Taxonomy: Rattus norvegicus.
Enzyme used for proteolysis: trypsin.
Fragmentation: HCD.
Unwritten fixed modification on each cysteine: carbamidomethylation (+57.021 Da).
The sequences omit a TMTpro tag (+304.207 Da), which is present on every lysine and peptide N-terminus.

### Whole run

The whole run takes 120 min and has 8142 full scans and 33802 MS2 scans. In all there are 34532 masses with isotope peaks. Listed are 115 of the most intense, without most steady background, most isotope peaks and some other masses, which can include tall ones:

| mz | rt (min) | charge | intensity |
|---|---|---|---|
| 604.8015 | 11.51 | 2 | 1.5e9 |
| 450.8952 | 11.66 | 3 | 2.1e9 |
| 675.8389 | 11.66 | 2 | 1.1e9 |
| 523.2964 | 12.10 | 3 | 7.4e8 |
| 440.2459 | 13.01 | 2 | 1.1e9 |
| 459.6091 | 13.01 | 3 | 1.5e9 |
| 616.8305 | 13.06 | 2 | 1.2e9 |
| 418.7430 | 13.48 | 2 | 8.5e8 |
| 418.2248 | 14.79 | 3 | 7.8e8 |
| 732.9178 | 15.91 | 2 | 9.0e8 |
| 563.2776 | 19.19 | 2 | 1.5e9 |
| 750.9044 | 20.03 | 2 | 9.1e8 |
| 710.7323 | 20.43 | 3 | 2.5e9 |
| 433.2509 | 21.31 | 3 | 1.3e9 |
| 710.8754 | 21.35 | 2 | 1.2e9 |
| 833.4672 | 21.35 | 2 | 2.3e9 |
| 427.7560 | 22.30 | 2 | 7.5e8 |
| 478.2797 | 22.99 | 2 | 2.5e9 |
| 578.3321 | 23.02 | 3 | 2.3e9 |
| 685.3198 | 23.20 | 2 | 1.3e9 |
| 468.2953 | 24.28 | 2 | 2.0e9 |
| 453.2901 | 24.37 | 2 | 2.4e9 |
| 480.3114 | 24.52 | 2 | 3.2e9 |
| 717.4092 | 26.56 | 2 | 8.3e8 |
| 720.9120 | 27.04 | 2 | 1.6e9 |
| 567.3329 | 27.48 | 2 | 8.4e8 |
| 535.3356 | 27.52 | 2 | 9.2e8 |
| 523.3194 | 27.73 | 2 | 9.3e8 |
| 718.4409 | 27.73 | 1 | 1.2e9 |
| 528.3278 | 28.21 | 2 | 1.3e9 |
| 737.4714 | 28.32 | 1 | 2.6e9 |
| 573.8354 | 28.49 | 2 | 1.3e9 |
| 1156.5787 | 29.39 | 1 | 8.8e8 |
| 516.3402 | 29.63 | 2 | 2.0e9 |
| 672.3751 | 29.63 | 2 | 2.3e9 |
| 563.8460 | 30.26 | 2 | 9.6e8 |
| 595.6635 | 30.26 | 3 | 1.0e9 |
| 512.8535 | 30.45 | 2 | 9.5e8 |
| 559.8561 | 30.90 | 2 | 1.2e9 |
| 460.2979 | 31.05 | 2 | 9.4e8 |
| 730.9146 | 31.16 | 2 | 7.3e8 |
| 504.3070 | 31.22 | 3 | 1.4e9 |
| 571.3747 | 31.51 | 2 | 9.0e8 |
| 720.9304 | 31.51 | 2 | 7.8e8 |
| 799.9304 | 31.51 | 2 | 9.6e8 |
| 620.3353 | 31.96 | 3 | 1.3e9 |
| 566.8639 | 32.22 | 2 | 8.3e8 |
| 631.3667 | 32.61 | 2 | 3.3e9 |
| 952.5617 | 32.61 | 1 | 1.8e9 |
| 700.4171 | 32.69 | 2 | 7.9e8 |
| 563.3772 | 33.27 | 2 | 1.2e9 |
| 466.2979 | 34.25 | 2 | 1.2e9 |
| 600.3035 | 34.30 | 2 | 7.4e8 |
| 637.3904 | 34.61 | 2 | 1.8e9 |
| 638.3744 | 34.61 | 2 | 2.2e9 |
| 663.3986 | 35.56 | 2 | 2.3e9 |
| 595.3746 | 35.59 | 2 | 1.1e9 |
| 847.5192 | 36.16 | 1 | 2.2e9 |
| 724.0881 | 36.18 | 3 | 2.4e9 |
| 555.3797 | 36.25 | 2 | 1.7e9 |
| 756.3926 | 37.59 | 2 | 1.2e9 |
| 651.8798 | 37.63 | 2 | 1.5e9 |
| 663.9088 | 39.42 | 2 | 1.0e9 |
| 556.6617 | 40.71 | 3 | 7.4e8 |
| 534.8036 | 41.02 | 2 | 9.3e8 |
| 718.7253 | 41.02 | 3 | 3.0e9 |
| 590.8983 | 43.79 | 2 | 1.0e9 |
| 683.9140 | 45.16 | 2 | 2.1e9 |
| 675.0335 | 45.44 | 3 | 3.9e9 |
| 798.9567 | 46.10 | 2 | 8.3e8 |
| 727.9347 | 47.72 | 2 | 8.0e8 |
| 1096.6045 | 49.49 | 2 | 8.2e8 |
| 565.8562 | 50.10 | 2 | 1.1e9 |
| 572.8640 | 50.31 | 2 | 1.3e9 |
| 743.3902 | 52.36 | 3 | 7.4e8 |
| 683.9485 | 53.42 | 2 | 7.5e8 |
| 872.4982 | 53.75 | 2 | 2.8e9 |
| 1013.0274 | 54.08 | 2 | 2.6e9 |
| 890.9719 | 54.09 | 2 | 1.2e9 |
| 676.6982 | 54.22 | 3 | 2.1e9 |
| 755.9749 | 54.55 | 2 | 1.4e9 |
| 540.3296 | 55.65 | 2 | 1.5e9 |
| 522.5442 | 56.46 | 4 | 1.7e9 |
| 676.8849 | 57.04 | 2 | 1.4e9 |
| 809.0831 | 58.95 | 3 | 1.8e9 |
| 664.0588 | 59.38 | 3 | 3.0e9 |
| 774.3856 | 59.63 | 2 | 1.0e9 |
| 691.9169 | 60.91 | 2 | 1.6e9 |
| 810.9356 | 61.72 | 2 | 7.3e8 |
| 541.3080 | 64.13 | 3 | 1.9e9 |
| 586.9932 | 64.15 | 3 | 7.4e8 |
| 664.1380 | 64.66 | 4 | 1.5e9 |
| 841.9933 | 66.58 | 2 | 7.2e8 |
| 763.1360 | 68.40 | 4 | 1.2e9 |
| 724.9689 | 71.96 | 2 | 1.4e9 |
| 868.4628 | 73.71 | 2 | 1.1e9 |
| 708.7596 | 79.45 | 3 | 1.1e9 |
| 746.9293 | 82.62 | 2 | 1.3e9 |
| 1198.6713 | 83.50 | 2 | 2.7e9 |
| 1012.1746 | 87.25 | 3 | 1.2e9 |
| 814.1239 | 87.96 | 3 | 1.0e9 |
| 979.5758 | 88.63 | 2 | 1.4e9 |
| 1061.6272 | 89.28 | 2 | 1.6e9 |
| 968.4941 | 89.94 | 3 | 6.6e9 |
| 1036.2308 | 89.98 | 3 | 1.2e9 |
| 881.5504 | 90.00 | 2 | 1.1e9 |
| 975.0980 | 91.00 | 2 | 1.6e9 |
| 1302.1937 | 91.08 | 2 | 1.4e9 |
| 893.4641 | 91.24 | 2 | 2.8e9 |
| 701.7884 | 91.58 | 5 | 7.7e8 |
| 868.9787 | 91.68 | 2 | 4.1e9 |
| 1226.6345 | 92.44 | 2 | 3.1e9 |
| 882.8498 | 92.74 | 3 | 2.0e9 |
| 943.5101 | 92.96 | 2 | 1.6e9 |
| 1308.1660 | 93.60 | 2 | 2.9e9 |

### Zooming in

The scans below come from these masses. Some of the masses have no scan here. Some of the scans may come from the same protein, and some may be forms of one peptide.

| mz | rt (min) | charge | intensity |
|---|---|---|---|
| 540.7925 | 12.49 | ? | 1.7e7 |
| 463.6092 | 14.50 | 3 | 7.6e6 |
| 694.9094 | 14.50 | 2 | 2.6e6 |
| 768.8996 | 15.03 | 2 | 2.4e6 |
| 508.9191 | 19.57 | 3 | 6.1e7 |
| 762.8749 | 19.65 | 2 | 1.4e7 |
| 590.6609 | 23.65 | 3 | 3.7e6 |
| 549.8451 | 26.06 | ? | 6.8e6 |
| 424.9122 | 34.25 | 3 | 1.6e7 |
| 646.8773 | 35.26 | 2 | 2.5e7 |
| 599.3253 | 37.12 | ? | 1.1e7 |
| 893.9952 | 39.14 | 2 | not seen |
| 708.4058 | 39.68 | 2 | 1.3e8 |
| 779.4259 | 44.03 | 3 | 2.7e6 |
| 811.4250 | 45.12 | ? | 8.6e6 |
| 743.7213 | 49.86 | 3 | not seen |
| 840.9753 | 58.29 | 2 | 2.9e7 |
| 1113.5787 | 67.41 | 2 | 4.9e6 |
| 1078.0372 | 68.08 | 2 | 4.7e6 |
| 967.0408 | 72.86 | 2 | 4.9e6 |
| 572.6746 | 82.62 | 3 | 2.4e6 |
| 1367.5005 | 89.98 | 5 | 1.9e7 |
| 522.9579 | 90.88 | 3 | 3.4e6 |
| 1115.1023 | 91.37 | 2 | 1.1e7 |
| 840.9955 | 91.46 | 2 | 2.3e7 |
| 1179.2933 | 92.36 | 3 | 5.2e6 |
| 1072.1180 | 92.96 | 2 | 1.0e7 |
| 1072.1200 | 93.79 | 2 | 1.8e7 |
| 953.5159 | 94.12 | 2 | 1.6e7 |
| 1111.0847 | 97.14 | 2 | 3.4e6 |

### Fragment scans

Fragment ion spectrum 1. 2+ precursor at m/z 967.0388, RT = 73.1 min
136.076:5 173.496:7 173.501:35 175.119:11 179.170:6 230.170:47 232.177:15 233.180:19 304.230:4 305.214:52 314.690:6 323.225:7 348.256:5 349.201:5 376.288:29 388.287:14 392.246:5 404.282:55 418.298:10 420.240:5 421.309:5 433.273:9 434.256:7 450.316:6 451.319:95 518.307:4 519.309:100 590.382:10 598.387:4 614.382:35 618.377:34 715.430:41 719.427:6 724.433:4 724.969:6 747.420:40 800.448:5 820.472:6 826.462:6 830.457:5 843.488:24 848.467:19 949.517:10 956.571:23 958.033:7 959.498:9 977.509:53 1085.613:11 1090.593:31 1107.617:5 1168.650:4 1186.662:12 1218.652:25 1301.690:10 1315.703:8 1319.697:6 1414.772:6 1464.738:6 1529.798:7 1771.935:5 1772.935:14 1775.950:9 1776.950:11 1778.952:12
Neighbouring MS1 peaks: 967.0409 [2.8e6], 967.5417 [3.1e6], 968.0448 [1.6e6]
Annotated peaks: 451.319 y1 +K, 614.382 y2 +Y, 715.430 y3 +T, 843.488 y4 +Q, 956.571 y5 +L, 1085.613 y6 +E, 1186.662 y7 +T, 1315.703 y8 +E, 1414.772 y9 +V, 1529.798 y10 +D, 404.282 b1 +V, 519.309 b2 +D, 618.377 b3 +V, 747.420 b4 +E, 848.467 b5 +T, 977.509 b6 +E, 1090.593 b7 +L, 1218.652 b8 +Q, 1319.697 b9 +T, 826.462 y4-NH3, 1168.650 y7-H2O, 830.457 b5-H2O, 959.498 b6-H2O, 1301.690 b9-H2O, 376.288 a1, 590.382 a3, 719.427 a4, 820.472 a5, 949.517 a6, 958.033 parent-H2O²⁺, 136.076 imm(Y), 305.214 tag ion
Best hit: VDVETELQTYK
P(correct): 99%
Alternatives: none close
Protein: RUN and FYVE domain containing 2 (Rufy2, A0A0G2K4D6)

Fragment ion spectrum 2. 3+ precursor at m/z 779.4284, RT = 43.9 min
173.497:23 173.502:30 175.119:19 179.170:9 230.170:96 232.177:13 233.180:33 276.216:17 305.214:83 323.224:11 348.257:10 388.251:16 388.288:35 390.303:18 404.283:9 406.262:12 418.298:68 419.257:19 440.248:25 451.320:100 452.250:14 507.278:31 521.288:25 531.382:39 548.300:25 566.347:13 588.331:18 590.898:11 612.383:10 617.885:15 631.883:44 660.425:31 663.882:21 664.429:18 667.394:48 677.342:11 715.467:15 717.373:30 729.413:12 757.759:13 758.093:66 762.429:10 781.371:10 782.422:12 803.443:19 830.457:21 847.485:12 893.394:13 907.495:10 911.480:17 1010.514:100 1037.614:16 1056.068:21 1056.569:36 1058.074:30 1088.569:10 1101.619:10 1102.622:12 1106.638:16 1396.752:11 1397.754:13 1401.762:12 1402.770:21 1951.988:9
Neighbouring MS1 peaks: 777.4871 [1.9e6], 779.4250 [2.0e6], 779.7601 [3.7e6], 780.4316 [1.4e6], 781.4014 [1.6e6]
Annotated peaks: 451.320 y1 +K, 566.347 y2 +D, 667.394 y3 +T, 782.422 y4 +D, 1010.514 y6 +PM, 907.495 y10²⁺, 452.250 b1 +M(+15.99), 781.371 b4 +AEE, 663.882 b6²⁺ +LK, 588.331 b3-CH4SO, 717.373 b4-CH4SO, 830.457 b5-CH4SO, 758.093 parent-CH4SO³⁺, 305.214 tag ion
Best hit: M(+15.99)AEELKPMDTDK
P(correct): 99%
Alternatives: none close
Protein: Protein O-GlcNAcase (Oga, Q8VIJ5)

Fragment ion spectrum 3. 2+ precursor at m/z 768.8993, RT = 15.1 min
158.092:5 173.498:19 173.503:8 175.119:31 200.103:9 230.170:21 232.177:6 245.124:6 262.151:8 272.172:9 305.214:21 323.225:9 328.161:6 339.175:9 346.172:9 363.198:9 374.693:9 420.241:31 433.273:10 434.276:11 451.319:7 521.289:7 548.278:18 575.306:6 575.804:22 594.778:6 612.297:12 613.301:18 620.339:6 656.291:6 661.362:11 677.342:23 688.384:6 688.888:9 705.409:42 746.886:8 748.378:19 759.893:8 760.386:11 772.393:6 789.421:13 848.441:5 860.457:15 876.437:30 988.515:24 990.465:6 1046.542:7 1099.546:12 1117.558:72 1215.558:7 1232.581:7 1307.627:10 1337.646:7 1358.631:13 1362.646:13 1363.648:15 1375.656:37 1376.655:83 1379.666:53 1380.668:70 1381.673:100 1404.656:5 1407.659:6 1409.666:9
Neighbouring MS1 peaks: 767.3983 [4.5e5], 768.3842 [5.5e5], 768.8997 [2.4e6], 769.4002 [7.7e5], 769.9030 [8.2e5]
Annotated peaks: 175.119 y1 +R, 262.151 y2 +S, 363.198 y3 +T, 548.278 y5 +GQ, 661.362 y6 +L, 789.421 y7 +Q, 860.457 y8 +A, 988.515 y9 +Q, 1117.558 y10 +E, 420.241 b1 +D, 677.342 b3 +EQ, 748.378 b4 +A, 876.437 b5 +Q, 1046.542 b7 +LG, 158.092 y1-NH3, 245.124 y2-NH3, 346.172 y3-NH3, 772.393 y7-NH3, 1099.546 y10-H2O, 521.289 a2, 848.441 a5, 759.893 parent-H2O²⁺, 760.386 parent-NH3²⁺, 328.161 int(QAQ), 305.214 tag ion
Best hit: DEQAQLGQTSR
P(correct): 99%
Alternatives: none close
Protein: Calmodulin-binding transcription activator 1 (Camta1, A0A8I6G9L6)

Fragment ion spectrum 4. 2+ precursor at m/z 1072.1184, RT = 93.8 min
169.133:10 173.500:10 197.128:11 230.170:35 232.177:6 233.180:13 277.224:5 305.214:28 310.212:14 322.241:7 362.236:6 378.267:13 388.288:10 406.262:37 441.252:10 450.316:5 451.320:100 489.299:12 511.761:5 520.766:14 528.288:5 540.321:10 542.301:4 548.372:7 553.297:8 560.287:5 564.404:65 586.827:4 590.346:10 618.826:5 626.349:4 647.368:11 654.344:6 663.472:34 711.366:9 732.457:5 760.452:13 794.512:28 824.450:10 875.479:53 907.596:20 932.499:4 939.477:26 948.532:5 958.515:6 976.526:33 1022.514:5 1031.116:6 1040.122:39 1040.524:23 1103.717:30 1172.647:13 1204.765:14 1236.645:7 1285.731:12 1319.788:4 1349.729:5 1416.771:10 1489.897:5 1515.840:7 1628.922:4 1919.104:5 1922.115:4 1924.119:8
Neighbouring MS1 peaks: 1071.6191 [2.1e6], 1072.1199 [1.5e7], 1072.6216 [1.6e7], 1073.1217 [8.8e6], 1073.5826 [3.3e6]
Annotated peaks: 451.320 y1 +K, 564.404 y2 +I, 663.472 y3 +V, 794.512 y4 +M, 907.596 y5 +L, 1103.717 y7 +PV, 1204.765 y8 +T, 1319.788 y9 +D, 1489.897 y11 +GL, 406.262 b1 +T, 553.297 b2 +M(+15.99), 654.344 b3 +T, 711.366 b4 +G, 824.450 b5 +L, 939.477 b6 +D, 1040.524 b7 +T, 1236.645 b9 +PV, 1349.729 b10 +L, 489.299 b2-CH4SO, 590.346 b3-CH4SO, 647.368 b4-CH4SO, 760.452 b5-CH4SO, 875.479 b6-CH4SO, 976.526 b7-CH4SO, 1022.514 b7-H2O, 1172.647 b9-CH4SO, 1285.731 b10-CH4SO, 1416.771 b11-CH4SO, 1515.840 b12-CH4SO, 1628.922 b13-CH4SO, 378.267 a1, 626.349 a3, 1040.122 parent-CH4SO²⁺, 169.133 int(PV-CO), 197.128 int(PV), 310.212 int(PVL), 441.252 int(PVLM), 540.321 int(PVLMV), 305.214 tag ion
Best hit: TM(+15.99)TGLDTPVLMVIK
P(correct): 99%
Alternatives: none close
Protein: Oxidation resistance protein 1 (Oxr1, A0A8I6A1T7)

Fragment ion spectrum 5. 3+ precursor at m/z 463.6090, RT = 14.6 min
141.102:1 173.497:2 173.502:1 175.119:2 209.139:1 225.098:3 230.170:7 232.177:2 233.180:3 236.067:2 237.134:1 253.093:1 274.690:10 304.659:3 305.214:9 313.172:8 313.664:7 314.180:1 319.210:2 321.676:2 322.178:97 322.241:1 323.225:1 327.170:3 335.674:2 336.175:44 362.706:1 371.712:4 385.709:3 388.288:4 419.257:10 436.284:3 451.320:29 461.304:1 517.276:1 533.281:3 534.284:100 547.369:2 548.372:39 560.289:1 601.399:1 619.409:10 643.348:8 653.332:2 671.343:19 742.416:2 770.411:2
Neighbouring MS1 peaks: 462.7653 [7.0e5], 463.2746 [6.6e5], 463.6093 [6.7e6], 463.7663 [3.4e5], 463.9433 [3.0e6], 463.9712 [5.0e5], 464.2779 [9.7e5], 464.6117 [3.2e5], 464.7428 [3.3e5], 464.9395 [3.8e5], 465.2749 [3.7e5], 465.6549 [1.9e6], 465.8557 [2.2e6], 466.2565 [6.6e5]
Annotated peaks: 451.320 y1 +K, 548.372 y2 +P, 274.690 y2²⁺, 619.409 y3 +A, 419.257 b1 +N, 534.284 b2 +D, 671.343 b3 +H, 336.175 b3²⁺, 770.411 b4 +V, 385.709 b4²⁺, 601.399 y3-H2O, 653.332 b3-H2O, 327.170 b3-H2O²⁺, 643.348 a3, 742.416 a4, 209.139 int(HV-CO), 225.098 int(DH-CO), 237.134 int(HV), 253.093 int(DH), 305.214 tag ion
Best hit: NDHVAPK
P(correct): 99%
Alternatives: none close
Protein: Protein GOLM2 (Golm2, D3ZW58)

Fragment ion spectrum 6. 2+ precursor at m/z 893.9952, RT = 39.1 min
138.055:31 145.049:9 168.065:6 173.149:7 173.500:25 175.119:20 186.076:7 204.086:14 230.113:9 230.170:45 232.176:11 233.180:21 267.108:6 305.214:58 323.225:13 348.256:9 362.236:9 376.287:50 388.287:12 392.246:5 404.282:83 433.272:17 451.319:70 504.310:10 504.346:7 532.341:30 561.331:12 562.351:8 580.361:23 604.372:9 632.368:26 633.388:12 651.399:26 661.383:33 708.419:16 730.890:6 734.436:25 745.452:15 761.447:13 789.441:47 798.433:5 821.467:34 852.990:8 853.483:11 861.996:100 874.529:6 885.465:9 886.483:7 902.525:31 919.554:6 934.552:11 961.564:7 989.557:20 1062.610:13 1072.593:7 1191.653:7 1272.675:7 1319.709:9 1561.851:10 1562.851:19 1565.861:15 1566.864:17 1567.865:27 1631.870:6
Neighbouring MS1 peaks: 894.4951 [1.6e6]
Annotated peaks: 451.319 y1 +K, 580.361 y2 +E, 651.399 y3 +A, 798.433 y4 +M(+15.99), 885.465 y5 +S, 404.282 b1 +V, 532.341 b2 +Q, 661.383 b3 +E, 789.441 b4 +Q, 902.525 b5 +L, 989.557 b6 +S, 562.351 y2-H2O, 734.436 y4-CH4SO, 821.467 y5-CH4SO, 934.552 y6-CH4SO, 1062.610 y7-CH4SO, 1191.653 y8-CH4SO, 1319.709 y9-CH4SO, 1072.593 b7-CH4SO, 1272.675 b9-CH4SO, 376.287 a1, 504.346 a2, 633.388 a3, 761.447 a4, 874.529 a5, 961.564 a6, 861.996 parent-CH4SO²⁺, 305.214 tag ion
Best hit: VQEQLSM(+15.99)AEK
P(correct): 99%
Alternatives: none close
Protein: Leucine zipper transcription factor-like protein 1 (Lztfl1, Q562C6)

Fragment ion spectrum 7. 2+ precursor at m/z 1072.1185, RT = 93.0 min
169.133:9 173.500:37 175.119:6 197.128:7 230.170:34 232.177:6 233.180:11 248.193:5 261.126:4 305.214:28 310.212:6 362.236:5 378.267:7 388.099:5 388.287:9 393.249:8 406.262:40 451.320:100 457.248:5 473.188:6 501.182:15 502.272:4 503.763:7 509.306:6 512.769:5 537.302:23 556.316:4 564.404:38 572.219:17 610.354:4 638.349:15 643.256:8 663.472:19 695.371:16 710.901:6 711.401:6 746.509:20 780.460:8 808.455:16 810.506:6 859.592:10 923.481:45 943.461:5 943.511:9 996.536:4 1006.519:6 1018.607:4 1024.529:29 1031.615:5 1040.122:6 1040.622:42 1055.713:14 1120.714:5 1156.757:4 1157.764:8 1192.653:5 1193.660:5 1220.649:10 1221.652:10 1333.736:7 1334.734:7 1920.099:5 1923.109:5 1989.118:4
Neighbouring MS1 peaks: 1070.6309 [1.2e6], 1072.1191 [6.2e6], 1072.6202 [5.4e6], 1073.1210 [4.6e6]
Same precursor as scan 4. A modification may sit on another residue here, which would move the fragments between the two sites. Recurring here: scan 4's b1, y1, y2 and y3.
Annotated peaks: 451.320 y1 +K, 564.404 y2 +I, 663.472 y3 +V, 810.506 y4 +M(+15.99), 406.262 b1 +T, 537.302 b2 +M, 638.349 b3 +T, 695.371 b4 +G, 808.455 b5 +L, 923.481 b6 +D, 1024.529 b7 +T, 1220.649 b9 +PV, 1333.736 b10 +L, 746.509 y4-CH4SO, 859.592 y5-CH4SO, 1055.713 y7-CH4SO, 1156.757 y8-CH4SO, 1006.519 b7-H2O, 378.267 a1, 509.306 a2, 610.354 a3, 780.460 a5, 996.536 a7, 1192.653 a9, 1040.122 parent-CH4SO²⁺, 169.133 int(PV-CO), 197.128 int(PV), 261.126 int(LM(+15.99)), 310.212 int(PVL), 457.248 int(PVLM(+15.99)), 556.316 int(PVLM(+15.99)V), 305.214 tag ion, 1193.660 a9 M+1, 1221.652 b9 M+1, 1334.734 b10 M+1
Best hit: TMTGLDTPVLM(+15.99)VIK
P(correct): 99%
Alternatives: none close
Protein: Oxidation resistance protein 1 (Oxr1, A0A8I6A1T7)

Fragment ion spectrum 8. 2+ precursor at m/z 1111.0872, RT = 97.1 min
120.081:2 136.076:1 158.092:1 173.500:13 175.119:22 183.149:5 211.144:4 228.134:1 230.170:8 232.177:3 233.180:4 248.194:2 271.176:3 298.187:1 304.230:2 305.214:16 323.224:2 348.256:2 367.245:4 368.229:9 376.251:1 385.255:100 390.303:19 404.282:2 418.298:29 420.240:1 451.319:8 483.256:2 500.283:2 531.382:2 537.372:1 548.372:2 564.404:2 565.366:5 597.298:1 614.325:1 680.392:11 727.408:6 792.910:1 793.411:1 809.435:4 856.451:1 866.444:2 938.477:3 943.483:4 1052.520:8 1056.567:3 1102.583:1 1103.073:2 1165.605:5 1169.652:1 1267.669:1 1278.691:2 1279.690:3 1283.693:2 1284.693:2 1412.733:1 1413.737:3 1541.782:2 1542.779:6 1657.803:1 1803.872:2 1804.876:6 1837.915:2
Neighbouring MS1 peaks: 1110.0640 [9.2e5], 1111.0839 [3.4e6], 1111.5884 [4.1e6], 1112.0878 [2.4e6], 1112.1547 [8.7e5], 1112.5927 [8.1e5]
Annotated peaks: 175.119 y1 +R, 385.255 y3 +PL, 500.283 y4 +D, 614.325 y5 +N, 727.408 y6 +L, 856.451 y7 +E, 943.483 y8 +S, 1056.567 y9 +L, 1169.652 y10 +I, 1283.693 y11 +N, 1412.733 y12 +E, 1541.782 y13 +E, 1803.872 y15 +FD, 418.298 b1 +I, 565.366 b2 +F, 680.392 b3 +D, 809.435 b4 +E, 938.477 b5 +E, 1052.520 b6 +N, 1165.605 b7 +I, 1278.691 b8 +L, 158.092 y1-NH3, 271.176 y2-NH3, 367.245 y3-H2O, 368.229 y3-NH3, 483.256 y4-NH3, 597.298 y5-NH3, 390.303 a1, 537.372 a2, 183.149 int(PL-CO), 211.144 int(PL), 228.134 int(NI), 120.081 imm(F), 305.214 tag ion, 1279.690 b8 M+1, 1284.693 y11 M+1
Best hit: IFDEENILSELNDPLR
P(correct): 99%
Alternatives: none close
Protein: Potassium/sodium hyperpolarization-activated cyclic nucleotide-gated channel 1 (Hcn1, Q9JKB0)

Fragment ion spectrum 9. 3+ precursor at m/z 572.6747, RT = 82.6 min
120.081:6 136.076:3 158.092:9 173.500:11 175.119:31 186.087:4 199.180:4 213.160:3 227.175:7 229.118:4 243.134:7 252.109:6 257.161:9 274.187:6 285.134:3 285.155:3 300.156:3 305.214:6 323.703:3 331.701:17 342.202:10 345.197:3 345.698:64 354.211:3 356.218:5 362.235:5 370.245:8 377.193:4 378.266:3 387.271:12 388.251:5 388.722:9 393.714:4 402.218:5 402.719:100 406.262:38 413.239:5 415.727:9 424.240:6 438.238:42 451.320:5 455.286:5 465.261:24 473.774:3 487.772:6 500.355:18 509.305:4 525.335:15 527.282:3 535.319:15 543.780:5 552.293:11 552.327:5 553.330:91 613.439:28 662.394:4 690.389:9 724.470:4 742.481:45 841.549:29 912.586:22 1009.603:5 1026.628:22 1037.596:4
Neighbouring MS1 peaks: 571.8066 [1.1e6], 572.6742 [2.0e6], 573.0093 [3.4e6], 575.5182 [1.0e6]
Annotated peaks: 175.119 y1 +R, 274.187 y2 +V, 387.271 y3 +I, 500.355 y4 +I, 613.439 y5 +L, 742.481 y6 +E, 841.549 y7 +V, 912.586 y8 +A, 1026.628 y9 +N, 406.262 b1 +T, 553.330 b2 +F, 690.389 b3 +H, 345.698 b3²⁺, 402.719 b4²⁺ +N, 438.238 b5²⁺ +A, 487.772 b6²⁺ +V, 552.293 b7²⁺ +E, 158.092 y1-NH3, 257.161 y2-NH3, 370.245 y3-NH3, 724.470 y6-H2O, 1009.603 y9-NH3, 535.319 b2-H2O, 393.714 b4-H2O²⁺, 543.780 b7-NH3²⁺, 378.266 a1, 525.335 a2, 662.394 a3, 186.087 int(NA), 199.180 int(LI-CO), 213.160 int(IV), 227.175 int(LI), 229.118 int(VE), 243.134 int(EL), 252.109 int(HN), 285.134 int(FH), 285.155 int(NAV), 300.156 int(AVE), 342.202 int(VEL), 356.218 int(ELI), 413.239 int(AVEL), 455.286 int(VELI), 120.081 imm(F), 305.214 tag ion
Best hit: TFHNAVELIIVR
P(correct): 99%
Alternatives: none close
Protein: Erbin (Erbin, A0A8I6AE43)

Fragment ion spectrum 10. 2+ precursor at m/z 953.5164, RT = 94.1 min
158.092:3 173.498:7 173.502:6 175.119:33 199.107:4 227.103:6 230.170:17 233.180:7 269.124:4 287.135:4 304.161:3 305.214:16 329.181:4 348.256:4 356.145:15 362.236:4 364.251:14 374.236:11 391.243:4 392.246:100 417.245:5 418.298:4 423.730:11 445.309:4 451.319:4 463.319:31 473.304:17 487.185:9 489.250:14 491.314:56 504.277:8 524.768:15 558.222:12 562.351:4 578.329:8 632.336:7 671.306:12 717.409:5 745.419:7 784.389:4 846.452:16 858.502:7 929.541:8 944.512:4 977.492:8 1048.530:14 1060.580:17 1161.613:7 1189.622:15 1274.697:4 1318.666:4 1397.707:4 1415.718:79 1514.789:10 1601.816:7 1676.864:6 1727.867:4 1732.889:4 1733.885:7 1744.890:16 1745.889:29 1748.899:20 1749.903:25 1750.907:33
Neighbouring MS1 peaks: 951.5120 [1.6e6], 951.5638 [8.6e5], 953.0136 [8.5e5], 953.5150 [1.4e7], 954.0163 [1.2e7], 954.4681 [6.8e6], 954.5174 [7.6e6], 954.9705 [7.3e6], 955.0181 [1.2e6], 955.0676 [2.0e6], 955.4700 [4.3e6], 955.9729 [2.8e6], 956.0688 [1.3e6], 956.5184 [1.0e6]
Annotated peaks: 175.119 y1 +R, 304.161 y2 +E, 417.245 y3 +L, 504.277 y4 +S, 632.336 y5 +Q, 745.419 y6 +L, 858.502 y7 +L, 929.541 y8 +A, 1060.580 y9 +M, 1189.622 y10 +E, 1318.666 y11 +E, 1415.718 y12 +P, 1514.789 y13 +V, 392.246 b1 +S, 491.314 b2 +V, 717.409 b4 +PE, 846.452 b5 +E, 977.492 b6 +M, 1048.530 b7 +A, 1161.613 b8 +L, 1274.697 b9 +L, 158.092 y1-NH3, 287.135 y2-NH3, 1397.707 y12-H2O, 473.304 b2-H2O, 364.251 a1, 463.319 a2, 944.512 parent-H2O²⁺, 199.107 int(PE-CO), 227.103 int(PE), 329.181 int(LQS), 356.145 int(PEE), 487.185 int(PEEM), 558.222 int(PEEMA), 671.306 int(PEEMAL), 305.214 tag ion
Best hit: SVPEEMALLQSLER
P(correct): 99%
Alternatives: none close
Protein: Leucine rich repeat containing 40 (Lrrc40, A0A8I6GL58)

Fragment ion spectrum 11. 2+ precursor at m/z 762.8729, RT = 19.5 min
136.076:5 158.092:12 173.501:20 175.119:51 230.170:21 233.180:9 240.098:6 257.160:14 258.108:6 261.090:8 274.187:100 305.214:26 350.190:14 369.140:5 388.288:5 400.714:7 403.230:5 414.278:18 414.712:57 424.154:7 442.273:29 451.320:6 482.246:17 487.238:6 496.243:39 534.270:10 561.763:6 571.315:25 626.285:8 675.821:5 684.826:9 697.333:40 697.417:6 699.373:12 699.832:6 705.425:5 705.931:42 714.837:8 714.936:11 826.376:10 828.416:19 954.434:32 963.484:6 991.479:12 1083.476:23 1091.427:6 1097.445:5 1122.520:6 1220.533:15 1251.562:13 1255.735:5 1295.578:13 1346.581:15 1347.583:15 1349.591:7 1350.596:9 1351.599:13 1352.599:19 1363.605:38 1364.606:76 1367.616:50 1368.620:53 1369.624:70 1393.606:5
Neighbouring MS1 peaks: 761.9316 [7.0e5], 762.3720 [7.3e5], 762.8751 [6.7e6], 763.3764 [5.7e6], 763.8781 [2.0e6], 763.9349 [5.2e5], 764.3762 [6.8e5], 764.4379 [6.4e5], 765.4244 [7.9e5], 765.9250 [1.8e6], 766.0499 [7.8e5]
Annotated peaks: 175.119 y1 +R, 274.187 y2 +V, 403.230 y3 +E, 534.270 y4 +M, 697.333 y5 +Y, 826.376 y6 +E, 954.434 y7 +Q, 1083.476 y8 +E, 442.273 b1 +H, 571.315 b2 +E, 699.373 b3 +Q, 828.416 b4 +E, 414.712 b4²⁺, 991.479 b5 +Y, 496.243 b5²⁺, 1122.520 b6 +M, 561.763 b6²⁺, 1251.562 b7 +E, 626.285 b7²⁺, 675.821 b8²⁺ +V, 158.092 y1-NH3, 257.160 y2-NH3, 487.238 b5-H2O²⁺, 414.278 a1, 963.484 a5, 240.098 int(EQ-H2O), 258.108 int(EQ), 261.090 int(ME), 424.154 int(EYM), 136.076 imm(Y), 305.214 tag ion
Best hit: HEQEYMEVR
P(correct): 99%
Alternatives: none close
Protein: Transmembrane emp24 domain-containing protein 2 (Tmed2, Q63524)

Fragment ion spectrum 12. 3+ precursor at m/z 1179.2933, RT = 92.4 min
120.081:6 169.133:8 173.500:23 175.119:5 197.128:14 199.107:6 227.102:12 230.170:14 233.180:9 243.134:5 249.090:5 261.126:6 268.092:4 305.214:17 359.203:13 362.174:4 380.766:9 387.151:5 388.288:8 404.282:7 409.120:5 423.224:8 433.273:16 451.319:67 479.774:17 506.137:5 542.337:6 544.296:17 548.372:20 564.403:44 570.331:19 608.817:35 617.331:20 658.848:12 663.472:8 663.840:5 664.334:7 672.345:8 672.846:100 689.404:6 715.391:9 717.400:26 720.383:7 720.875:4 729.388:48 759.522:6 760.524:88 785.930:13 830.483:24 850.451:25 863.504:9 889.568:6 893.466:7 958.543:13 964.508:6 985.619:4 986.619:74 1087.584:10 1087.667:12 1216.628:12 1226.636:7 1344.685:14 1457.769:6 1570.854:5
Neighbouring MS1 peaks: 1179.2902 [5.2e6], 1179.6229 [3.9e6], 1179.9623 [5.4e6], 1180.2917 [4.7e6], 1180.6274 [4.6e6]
Annotated peaks: 451.319 y1 +K, 564.403 y2 +L, 663.472 y3 +V, 760.524 y4 +P, 380.766 y4²⁺, 889.568 y5 +E, 986.619 y6 +P, 1087.667 y7 +T, 433.273 b1 +Q, 570.331 b2 +H, 717.400 b3 +F, 359.203 b3²⁺, 830.483 b4 +I, 958.543 b5 +Q, 479.774 b5²⁺, 1087.584 b6 +E, 544.296 b6²⁺, 1216.628 b7 +E, 608.817 b7²⁺, 1344.685 b8 +Q, 672.846 b8²⁺, 1457.769 b9 +I, 729.388 b9²⁺, 1570.854 b10 +L, 785.930 b10²⁺, 850.451 b11²⁺ +E, 964.508 b13²⁺ +ID, 663.840 b8-H2O²⁺, 664.334 b8-NH3²⁺, 720.383 b9-H2O²⁺, 720.875 b9-NH3²⁺, 542.337 a2, 689.404 a3, 169.133 int(PV-CO), 197.128 int(PV), 199.107 int(TP), 227.102 int(PE), 243.134 int(LE), 249.090 int(TM(+15.99)), 261.126 int(M(+15.99)L), 362.174 int(TM(+15.99)L), 387.151 int(QEE), 409.120 int(CTM(+15.99)), 423.224 int(PEPV), 120.081 imm(F), 305.214 tag ion
Best hit: QHFIQEEQILEIDCTM(+15.99)LTPEPVLK
P(correct): 99%
Alternatives: none close
Protein: Glycine--tRNA ligase (Gars1, Q5I0G4)

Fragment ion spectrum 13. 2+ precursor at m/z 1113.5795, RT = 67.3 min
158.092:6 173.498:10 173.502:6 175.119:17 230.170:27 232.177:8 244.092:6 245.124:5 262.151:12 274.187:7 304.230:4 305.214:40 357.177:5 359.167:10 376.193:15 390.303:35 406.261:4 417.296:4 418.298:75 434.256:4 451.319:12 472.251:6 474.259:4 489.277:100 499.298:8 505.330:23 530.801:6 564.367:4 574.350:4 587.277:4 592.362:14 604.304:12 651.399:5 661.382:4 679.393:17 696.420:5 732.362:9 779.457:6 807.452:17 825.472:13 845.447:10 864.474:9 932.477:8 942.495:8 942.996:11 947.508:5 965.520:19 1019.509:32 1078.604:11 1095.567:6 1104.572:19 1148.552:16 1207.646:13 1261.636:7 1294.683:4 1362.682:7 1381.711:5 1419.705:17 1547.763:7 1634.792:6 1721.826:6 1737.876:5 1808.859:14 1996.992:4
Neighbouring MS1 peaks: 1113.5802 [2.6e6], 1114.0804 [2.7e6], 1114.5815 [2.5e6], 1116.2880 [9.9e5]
Annotated peaks: 175.119 y1 +R, 262.151 y2 +S, 376.193 y3 +N, 489.277 y4 +I, 604.304 y5 +D, 732.362 y6 +Q, 845.447 y7 +L, 932.477 y8 +S, 1019.509 y9 +S, 1148.552 y10 +E, 1261.636 y11 +I, 1362.682 y12 +T, 1419.705 y13 +G, 1547.763 y14 +Q, 1634.792 y15 +S, 1721.826 y16 +S, 1808.859 y17 +S, 418.298 b1 +L, 505.330 b2 +S, 592.362 b3 +S, 679.393 b4 +S, 807.452 b5 +Q, 864.474 b6 +G, 965.520 b7 +T, 1078.604 b8 +I, 1207.646 b9 +E, 1294.683 b10 +S, 1381.711 b11 +S, 1737.876 b14 +LQD, 158.092 y1-NH3, 245.124 y2-NH3, 359.167 y3-NH3, 472.251 y4-NH3, 587.277 y5-NH3, 574.350 b3-H2O, 661.382 b4-H2O, 947.508 b7-H2O, 390.303 a1, 564.367 a3, 651.399 a4, 779.457 a5, 1104.572 parent-H2O²⁺, 244.092 int(QD), 357.177 int(LQD), 305.214 tag ion
Best hit: LSSSQGTIESSLQDINSR
P(correct): 99%
Alternatives: none close
Protein: Serine/threonine-protein kinase TBK1 (Tbk1, D4A7D3)

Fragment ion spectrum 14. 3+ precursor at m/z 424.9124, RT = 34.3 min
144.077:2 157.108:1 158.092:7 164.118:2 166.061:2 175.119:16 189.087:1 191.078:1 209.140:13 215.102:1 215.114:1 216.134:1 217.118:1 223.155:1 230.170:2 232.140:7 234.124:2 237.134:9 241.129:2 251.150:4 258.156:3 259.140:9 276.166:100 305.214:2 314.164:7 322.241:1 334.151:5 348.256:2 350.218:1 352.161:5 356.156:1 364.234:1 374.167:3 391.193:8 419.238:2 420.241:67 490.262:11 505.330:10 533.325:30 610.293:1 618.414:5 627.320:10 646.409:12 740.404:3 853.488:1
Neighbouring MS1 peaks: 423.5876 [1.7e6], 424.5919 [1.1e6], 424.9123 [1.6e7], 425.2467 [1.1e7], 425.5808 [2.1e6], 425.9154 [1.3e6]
Annotated peaks: 175.119 y1 +R, 276.166 y2 +T, 391.193 y3 +D, 490.262 y4 +V, 627.320 y5 +H, 314.164 y5²⁺, 740.404 y6 +L, 853.488 y7 +L, 420.241 b1 +D, 533.325 b2 +L, 646.409 b3 +L, 157.108 y1-H2O, 158.092 y1-NH3, 258.156 y2-H2O, 259.140 y2-NH3, 374.167 y3-NH3, 610.293 y5-NH3, 505.330 a2, 618.414 a3, 419.238 parent-NH3³⁺, 209.140 int(HV-CO), 215.102 int(VD), 223.155 int(LH-CO), 237.134 int(HV), 251.150 int(LH), 350.218 int(LHV), 352.161 int(HVD), 364.234 int(LLH), 305.214 tag ion
Best hit: DLLHVDTR
P(correct): 99%
Alternatives: none close
Protein: SLIT and NTRK-like family, member 4 (Slitrk4, A0A8I6AET5)

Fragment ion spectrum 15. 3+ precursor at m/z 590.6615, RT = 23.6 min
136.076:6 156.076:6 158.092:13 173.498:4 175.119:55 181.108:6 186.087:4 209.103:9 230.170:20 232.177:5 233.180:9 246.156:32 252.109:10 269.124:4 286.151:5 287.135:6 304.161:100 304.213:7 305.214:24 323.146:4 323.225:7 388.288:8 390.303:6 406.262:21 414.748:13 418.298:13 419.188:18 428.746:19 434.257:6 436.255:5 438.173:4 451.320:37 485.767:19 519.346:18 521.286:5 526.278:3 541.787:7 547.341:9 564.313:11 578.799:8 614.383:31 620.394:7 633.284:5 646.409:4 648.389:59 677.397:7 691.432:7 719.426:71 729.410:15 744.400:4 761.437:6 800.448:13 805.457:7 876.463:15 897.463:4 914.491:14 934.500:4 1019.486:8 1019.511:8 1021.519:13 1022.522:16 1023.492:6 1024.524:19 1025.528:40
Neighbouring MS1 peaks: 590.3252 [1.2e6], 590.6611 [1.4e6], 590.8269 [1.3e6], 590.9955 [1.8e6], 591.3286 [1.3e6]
Annotated peaks: 451.320 y1 +K, 614.383 y2 +Y, 729.410 y3 +D, 800.448 y4 +A, 914.491 y5 +N, 526.278 y6²⁺ +H, 406.262 b1 +T, 519.346 b2 +I, 648.389 b3 +E, 719.426 b4 +A, 428.746 b5²⁺ +H, 485.767 b6²⁺ +N, 521.286 b7²⁺ +A, 578.799 b8²⁺ +D, 897.463 y5-NH3, 620.394 a3, 691.432 a4, 323.146 int(AHN), 438.173 int(HNAD), 136.076 imm(Y), 305.214 tag ion
Best hit: TIEAHNADYK
P(correct): 99%
Alternatives: none close
Protein: Cytotoxic T lymphocyte-associated protein 2 alpha (Ctla2a, D3ZHI6)

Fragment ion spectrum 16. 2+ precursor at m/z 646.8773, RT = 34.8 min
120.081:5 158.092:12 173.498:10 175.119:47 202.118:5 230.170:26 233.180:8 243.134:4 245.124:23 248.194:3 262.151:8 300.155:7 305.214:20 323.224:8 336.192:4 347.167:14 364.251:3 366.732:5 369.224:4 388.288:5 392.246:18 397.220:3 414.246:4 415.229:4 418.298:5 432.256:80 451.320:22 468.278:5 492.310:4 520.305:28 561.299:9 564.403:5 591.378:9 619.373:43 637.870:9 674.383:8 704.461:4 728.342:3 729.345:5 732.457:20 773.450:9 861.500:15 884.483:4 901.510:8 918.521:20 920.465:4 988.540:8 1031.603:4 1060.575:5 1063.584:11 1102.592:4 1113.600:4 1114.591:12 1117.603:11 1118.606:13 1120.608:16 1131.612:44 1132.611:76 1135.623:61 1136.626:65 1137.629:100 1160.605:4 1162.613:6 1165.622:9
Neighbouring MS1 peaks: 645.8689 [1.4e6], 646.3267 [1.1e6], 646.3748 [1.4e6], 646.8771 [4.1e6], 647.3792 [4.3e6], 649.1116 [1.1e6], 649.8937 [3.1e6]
Annotated peaks: 175.119 y1 +R, 262.151 y2 +S, 432.256 y4 +GI, 561.299 y5 +E, 674.383 y6 +I, 773.450 y7 +V, 901.510 y8 +Q, 392.246 b1 +S, 520.305 b2 +Q, 619.373 b3 +V, 732.457 b4 +I, 861.500 b5 +E, 918.521 b6 +G, 1031.603 b7 +I, 158.092 y1-NH3, 245.124 y2-NH3, 414.246 y4-H2O, 415.229 y4-NH3, 884.483 y8-NH3, 364.251 a1, 492.310 a2, 591.378 a3, 704.461 a4, 637.870 parent-H2O²⁺, 300.155 int(IEG), 305.214 tag ion
Best hit: SQVIEGISR
P(correct): 99%
Alternatives: none close
Protein: Phosphofurin acidic cluster sorting protein 1 (Pacs1, O88588)

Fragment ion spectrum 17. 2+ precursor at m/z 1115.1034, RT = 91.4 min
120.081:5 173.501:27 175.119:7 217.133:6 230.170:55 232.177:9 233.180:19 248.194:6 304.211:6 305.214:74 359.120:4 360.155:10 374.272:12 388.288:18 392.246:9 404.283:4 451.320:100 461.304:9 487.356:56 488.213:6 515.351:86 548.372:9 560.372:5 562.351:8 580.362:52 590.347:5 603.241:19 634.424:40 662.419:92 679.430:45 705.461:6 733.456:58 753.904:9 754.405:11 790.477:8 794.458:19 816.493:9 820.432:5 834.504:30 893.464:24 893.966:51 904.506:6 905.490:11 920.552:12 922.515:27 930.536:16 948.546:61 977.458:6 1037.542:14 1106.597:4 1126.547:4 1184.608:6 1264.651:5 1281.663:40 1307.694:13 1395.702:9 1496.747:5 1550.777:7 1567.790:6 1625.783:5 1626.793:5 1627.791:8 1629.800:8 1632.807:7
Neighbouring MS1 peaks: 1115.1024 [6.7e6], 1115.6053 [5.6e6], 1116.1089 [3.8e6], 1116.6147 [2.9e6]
Annotated peaks: 451.320 y1 +K, 580.362 y2 +E, 679.430 y3 +V, 794.458 y4 +D, 922.515 y5 +Q, 1037.542 y6 +D, 1184.608 y7 +F, 1281.663 y8 +P, 1395.702 y9 +N, 1496.747 y10 +T, 1567.790 y11 +A, 515.351 b2 +PL, 662.419 b3 +F, 733.456 b4 +A, 834.504 b5 +T, 948.546 b6 +N, 1307.694 b9 +PFD, 1550.777 b11 +QD, 562.351 y2-H2O, 904.506 y5-H2O, 905.490 y5-NH3, 816.493 b5-H2O, 930.536 b6-H2O, 1632.807 b12-NH3, 374.272 a1, 487.356 a2, 634.424 a3, 705.461 a4, 920.552 a6, 1106.597 parent-NH3²⁺, 359.120 int(DQD), 360.155 int(PFD), 488.213 int(PFDQ), 603.241 int(PFDQD), 120.081 imm(F), 305.214 tag ion
Best hit: PLFATNPFDQDVEK
P(correct): 99%
Alternatives: none close
Protein: a variant or close relative of Signal transducing adapter molecule 2 (Stam2, Q5XHY7)

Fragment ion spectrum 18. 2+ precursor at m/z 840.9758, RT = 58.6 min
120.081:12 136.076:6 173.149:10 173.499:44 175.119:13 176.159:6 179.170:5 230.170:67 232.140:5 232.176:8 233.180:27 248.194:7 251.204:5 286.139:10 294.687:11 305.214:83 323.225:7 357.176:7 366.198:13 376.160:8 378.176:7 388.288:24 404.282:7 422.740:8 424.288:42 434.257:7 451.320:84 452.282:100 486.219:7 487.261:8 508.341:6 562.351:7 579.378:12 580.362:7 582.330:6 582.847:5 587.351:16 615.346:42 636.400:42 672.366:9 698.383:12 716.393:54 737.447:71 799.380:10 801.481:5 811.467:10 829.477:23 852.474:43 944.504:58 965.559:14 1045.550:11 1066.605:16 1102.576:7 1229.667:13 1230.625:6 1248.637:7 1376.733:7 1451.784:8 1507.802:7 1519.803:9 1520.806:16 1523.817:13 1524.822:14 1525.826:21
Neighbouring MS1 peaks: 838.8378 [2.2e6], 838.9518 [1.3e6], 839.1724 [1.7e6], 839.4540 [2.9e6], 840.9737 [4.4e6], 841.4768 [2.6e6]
Annotated peaks: 451.320 y1 +K, 579.378 y2 +Q, 636.400 y3 +G, 737.447 y4 +T, 852.474 y5 +D, 965.559 y6 +I, 1066.605 y7 +T, 1229.667 y8 +Y, 452.282 b1 +F, 615.346 b2 +Y, 716.393 b3 +T, 829.477 b4 +I, 944.504 b5 +D, 1045.550 b6 +T, 1102.576 b7 +G, 1230.625 b8 +Q, 562.351 y2-NH3, 698.383 b3-H2O, 811.467 b4-H2O, 424.288 a1, 587.351 a2, 801.481 a4, 120.081 imm(F), 136.076 imm(Y), 305.214 tag ion
Best hit: FYTIDTGQK
P(correct): 99%
Alternatives: none close
Protein: Oxidation resistance protein 1 (Oxr1, A0A8I6A1T7)

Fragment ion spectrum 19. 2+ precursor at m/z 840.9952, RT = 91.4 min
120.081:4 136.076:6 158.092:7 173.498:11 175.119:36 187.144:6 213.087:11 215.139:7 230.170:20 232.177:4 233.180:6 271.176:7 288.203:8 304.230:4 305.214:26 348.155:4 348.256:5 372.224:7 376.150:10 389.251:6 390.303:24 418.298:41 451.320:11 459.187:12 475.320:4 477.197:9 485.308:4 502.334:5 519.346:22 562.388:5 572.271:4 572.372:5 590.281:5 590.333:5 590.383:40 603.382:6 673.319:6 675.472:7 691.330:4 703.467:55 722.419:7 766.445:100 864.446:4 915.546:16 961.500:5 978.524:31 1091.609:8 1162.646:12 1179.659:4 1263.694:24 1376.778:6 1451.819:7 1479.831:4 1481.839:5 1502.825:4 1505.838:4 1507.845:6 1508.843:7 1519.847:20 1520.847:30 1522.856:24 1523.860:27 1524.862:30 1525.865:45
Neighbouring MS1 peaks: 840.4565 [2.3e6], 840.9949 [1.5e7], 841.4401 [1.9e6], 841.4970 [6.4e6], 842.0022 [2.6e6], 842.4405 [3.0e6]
Annotated peaks: 175.119 y1 +R, 288.203 y2 +L, 389.251 y3 +T, 502.334 y4 +L, 603.382 y5 +T, 766.445 y6 +Y, 978.524 y8 +PD, 1091.609 y9 +L, 1162.646 y10 +A, 1263.694 y11 +T, 418.298 b1 +L, 519.346 b2 +T, 590.383 b3 +A, 703.467 b4 +L, 915.546 b6 +PD, 1179.659 b8 +YT, 158.092 y1-NH3, 271.176 y2-NH3, 372.224 y3-NH3, 485.308 y4-NH3, 864.446 y7-NH3, 961.500 y8-NH3, 572.372 b3-H2O, 390.303 a1, 562.388 a3, 675.472 a4, 187.144 int(TL-CO), 213.087 int(PD), 215.139 int(TL), 376.150 int(PDY), 477.197 int(PDYT), 590.281 int(PDYTL), 691.330 int(PDYTLT), 136.076 imm(Y), 305.214 tag ion
Best hit: LTALPDYTLTLR
P(correct): 99%
Alternatives: none close
Protein: Neuroligin-3 (Nlgn3, Q62889)

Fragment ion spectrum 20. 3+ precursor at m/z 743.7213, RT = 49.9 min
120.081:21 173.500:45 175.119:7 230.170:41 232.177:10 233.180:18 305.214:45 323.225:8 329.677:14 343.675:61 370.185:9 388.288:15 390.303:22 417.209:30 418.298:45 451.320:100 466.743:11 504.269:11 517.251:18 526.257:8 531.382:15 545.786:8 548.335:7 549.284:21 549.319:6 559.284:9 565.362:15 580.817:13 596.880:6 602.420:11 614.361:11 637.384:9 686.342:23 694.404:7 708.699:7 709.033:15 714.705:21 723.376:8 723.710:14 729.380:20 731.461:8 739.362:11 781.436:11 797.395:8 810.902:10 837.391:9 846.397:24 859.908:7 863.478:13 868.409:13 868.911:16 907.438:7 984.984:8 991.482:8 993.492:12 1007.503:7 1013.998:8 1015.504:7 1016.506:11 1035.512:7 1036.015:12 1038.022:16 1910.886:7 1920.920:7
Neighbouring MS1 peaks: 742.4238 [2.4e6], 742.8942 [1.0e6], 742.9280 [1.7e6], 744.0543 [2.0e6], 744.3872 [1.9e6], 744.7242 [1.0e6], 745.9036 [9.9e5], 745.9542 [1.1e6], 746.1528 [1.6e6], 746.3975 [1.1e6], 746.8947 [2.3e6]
Annotated peaks: 451.320 y1 +K, 565.362 y2 +N, 694.404 y3 +E, 781.436 y4 +S, 549.284 b2 +ED, 686.342 b3 +H, 343.675 b3²⁺, 417.209 b4²⁺ +F, 466.743 b5²⁺ +V, 559.284 b7²⁺ +GQ, 548.335 y2-NH3, 120.081 imm(F), 305.214 tag ion
Best hit: EDHFVGQMSLSENK
P(correct): 99%
Alternatives: none close
Protein: PDZ domain-containing protein 8 (Pdzd8, D3ZXY2)

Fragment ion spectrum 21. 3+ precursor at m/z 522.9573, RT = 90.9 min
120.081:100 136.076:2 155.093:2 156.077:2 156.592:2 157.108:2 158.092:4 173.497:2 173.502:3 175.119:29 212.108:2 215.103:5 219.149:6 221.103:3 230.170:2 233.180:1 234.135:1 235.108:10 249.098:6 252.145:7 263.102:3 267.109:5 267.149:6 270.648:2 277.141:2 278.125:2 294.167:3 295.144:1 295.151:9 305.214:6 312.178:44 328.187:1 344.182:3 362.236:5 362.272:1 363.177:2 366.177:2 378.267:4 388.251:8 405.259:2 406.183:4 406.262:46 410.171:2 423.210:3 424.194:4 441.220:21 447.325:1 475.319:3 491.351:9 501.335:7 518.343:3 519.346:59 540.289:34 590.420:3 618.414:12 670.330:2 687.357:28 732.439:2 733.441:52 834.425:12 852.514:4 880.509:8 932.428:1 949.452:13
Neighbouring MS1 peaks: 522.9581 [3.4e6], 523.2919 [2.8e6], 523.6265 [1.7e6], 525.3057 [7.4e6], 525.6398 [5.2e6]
Annotated peaks: 175.119 y1 +R, 312.178 y2 +H, 156.592 y2²⁺, 441.220 y3 +E, 540.289 y4 +V, 270.648 y4²⁺, 687.357 y5 +F, 344.182 y5²⁺, 834.425 y6 +F, 949.452 y7 +D, 406.262 b1 +T, 519.346 b2 +L, 618.414 b3 +V, 733.441 b4 +D, 880.509 b5 +F, 157.108 y1-H2O, 158.092 y1-NH3, 294.167 y2-H2O, 295.151 y2-NH3, 423.210 y3-H2O, 424.194 y3-NH3, 212.108 y3-H2O²⁺, 670.330 y5-NH3, 932.428 y7-NH3, 501.335 b2-H2O, 378.267 a1, 491.351 a2, 590.420 a3, 852.514 a5, 215.103 int(VD), 235.108 int(DF-CO), 249.098 int(EH-H2O), 263.102 int(DF), 267.109 int(EH), 267.149 int(FF-CO), 295.144 int(FF), 328.187 int(LVD), 366.177 int(VEH), 410.171 int(DFF), 120.081 imm(F), 305.214 tag ion
Best hit: TLVDFFVEHR
P(correct): 99%
Alternatives: none close
Protein: ST8 alpha-N-acetyl-neuraminide alpha-2,8-sialyltransferase 3 (St8sia3, G3V8D0)

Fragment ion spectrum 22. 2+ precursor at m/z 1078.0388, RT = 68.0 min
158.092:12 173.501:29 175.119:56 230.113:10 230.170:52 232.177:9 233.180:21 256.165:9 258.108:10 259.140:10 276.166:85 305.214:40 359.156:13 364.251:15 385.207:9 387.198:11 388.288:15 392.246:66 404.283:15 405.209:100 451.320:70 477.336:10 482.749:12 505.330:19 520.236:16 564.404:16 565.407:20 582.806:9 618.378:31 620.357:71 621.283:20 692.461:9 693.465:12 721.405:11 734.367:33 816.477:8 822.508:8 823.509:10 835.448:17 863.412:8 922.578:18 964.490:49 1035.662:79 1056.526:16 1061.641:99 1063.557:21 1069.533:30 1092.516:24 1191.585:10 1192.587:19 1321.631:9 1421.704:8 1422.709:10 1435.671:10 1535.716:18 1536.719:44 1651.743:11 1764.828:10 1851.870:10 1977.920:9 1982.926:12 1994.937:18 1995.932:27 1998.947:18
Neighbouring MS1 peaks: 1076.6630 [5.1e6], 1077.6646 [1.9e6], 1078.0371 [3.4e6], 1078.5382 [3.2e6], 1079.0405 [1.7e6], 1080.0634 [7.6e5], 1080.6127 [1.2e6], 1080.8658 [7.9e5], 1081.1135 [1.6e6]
Annotated peaks: 175.119 y1 +R, 276.166 y2 +T, 405.209 y3 +E, 520.236 y4 +D, 621.283 y5 +T, 734.367 y6 +I, 863.412 y7 +E, 1092.516 y9 +TQ, 1191.585 y10 +V, 1535.716 y13 +TNE, 392.246 b1 +S, 505.330 b2 +L, 620.357 b3 +D, 721.405 b4 +T, 835.448 b5 +N, 964.490 b6 +E, 1063.557 b7 +V, 1421.704 b10 +TQE, 158.092 y1-NH3, 259.140 y2-NH3, 387.198 y3-H2O, 364.251 a1, 477.336 a2, 1069.533 parent-NH3²⁺, 230.113 int(TQ), 258.108 int(QE), 359.156 int(TQE), 305.214 tag ion, 1422.709 b10 M+1
Best hit: SLDTNEVTQEITDETR
P(correct): 99%
Alternatives: none close
Protein: Mitogen-activated protein kinase kinase kinase kinase (Map4k2, A6HZG5)

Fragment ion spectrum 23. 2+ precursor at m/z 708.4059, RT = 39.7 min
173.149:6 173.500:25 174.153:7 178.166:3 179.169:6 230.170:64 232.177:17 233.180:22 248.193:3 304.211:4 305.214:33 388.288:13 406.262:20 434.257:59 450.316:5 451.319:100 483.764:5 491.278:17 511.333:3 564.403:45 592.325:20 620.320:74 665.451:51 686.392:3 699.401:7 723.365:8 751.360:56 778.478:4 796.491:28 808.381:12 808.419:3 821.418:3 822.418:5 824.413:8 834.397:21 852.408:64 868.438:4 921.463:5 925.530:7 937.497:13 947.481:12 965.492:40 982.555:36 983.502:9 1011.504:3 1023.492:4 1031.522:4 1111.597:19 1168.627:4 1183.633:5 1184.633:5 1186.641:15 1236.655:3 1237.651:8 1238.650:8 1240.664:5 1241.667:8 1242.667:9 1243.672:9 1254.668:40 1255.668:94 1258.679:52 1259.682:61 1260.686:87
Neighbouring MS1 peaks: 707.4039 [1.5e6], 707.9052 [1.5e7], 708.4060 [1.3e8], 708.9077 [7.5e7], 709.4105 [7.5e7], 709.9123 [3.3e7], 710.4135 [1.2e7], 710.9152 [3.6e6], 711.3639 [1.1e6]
Annotated peaks: 451.319 y1 +K, 564.403 y2 +L, 665.451 y3 +T, 796.491 y4 +M, 925.530 y5 +E, 982.555 y6 +G, 434.257 b1 +E, 491.278 b2 +G, 620.320 b3 +E, 751.360 b4 +M, 852.408 b5 +T, 965.492 b6 +L, 778.478 y4-H2O, 834.397 b5-H2O, 947.481 b6-H2O, 406.262 a1, 592.325 a3, 723.365 a4, 824.413 a5, 937.497 a6, 699.401 parent-H2O²⁺, 305.214 tag ion
Best hit: EGEMTLK
P(correct): 99%
Alternatives: none close
Protein: Proteasome subunit alpha type-4 (Psma4, P21670)

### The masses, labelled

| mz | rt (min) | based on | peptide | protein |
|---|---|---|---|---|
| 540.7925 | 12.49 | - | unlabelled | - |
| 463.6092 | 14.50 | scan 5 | NDHVAPK | Golm2 |
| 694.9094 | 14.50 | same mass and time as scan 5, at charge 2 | NDHVAPK | Golm2 |
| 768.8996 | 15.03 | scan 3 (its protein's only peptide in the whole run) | DEQAQLGQTSR | Camta1 (rests on one peptide) |
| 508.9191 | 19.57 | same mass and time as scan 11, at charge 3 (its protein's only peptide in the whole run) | HEQEYMEVR | Tmed2 (rests on one peptide) |
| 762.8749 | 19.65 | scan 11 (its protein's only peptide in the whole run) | HEQEYMEVR | Tmed2 (rests on one peptide) |
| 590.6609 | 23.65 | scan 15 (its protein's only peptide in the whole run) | TIEAHNADYK | Ctla2a (rests on one peptide) |
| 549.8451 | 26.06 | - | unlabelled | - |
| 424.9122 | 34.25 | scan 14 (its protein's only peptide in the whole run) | DLLHVDTR | Slitrk4 (rests on one peptide) |
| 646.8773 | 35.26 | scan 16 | SQVIEGISR | Pacs1 |
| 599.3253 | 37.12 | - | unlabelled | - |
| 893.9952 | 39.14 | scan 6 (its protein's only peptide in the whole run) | VQEQLSM(+15.99)AEK | Lztfl1 (rests on one peptide) |
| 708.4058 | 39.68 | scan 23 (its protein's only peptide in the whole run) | EGEMTLK | Psma4 (rests on one peptide) |
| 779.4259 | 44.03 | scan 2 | M(+15.99)AEELKPMDTDK | Oga |
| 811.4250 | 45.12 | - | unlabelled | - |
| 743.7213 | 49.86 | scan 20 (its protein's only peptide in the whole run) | EDHFVGQMSLSENK | Pdzd8 (rests on one peptide) |
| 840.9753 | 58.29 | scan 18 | FYTIDTGQK | Oxr1 |
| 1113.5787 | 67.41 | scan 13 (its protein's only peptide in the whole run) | LSSSQGTIESSLQDINSR | Tbk1 (rests on one peptide) |
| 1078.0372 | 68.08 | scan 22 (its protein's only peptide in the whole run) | SLDTNEVTQEITDETR | Map4k2 (rests on one peptide) |
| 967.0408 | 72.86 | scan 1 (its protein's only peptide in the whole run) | VDVETELQTYK | Rufy2 (rests on one peptide) |
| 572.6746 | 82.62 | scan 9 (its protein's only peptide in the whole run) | TFHNAVELIIVR | Erbin (rests on one peptide) |
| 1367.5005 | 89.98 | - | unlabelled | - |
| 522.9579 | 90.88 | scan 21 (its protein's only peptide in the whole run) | TLVDFFVEHR | St8sia3 (rests on one peptide) |
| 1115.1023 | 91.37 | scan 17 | PLFATNPFDQDVEK | a variant or close relative of Stam2 |
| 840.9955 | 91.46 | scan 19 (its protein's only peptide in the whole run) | LTALPDYTLTLR | Nlgn3 (rests on one peptide) |
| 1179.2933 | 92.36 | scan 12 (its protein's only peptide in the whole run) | QHFIQEEQILEIDCTM(+15.99)LTPEPVLK | Gars1 (rests on one peptide) |
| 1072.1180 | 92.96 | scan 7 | TMTGLDTPVLM(+15.99)VIK | Oxr1 |
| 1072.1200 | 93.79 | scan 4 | TM(+15.99)TGLDTPVLMVIK | Oxr1 |
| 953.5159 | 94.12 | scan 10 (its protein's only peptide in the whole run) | SVPEEMALLQSLER | Lrrc40 (rests on one peptide) |
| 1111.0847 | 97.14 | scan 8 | IFDEENILSELNDPLR | Hcn1 |

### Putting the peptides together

- Scans 4, 7 and 18: 2 peptides of Oxidation resistance protein 1 (Oxr1, A0A8I6A1T7). These scans cover residues 86-94 and 770-783 of its 889 residues.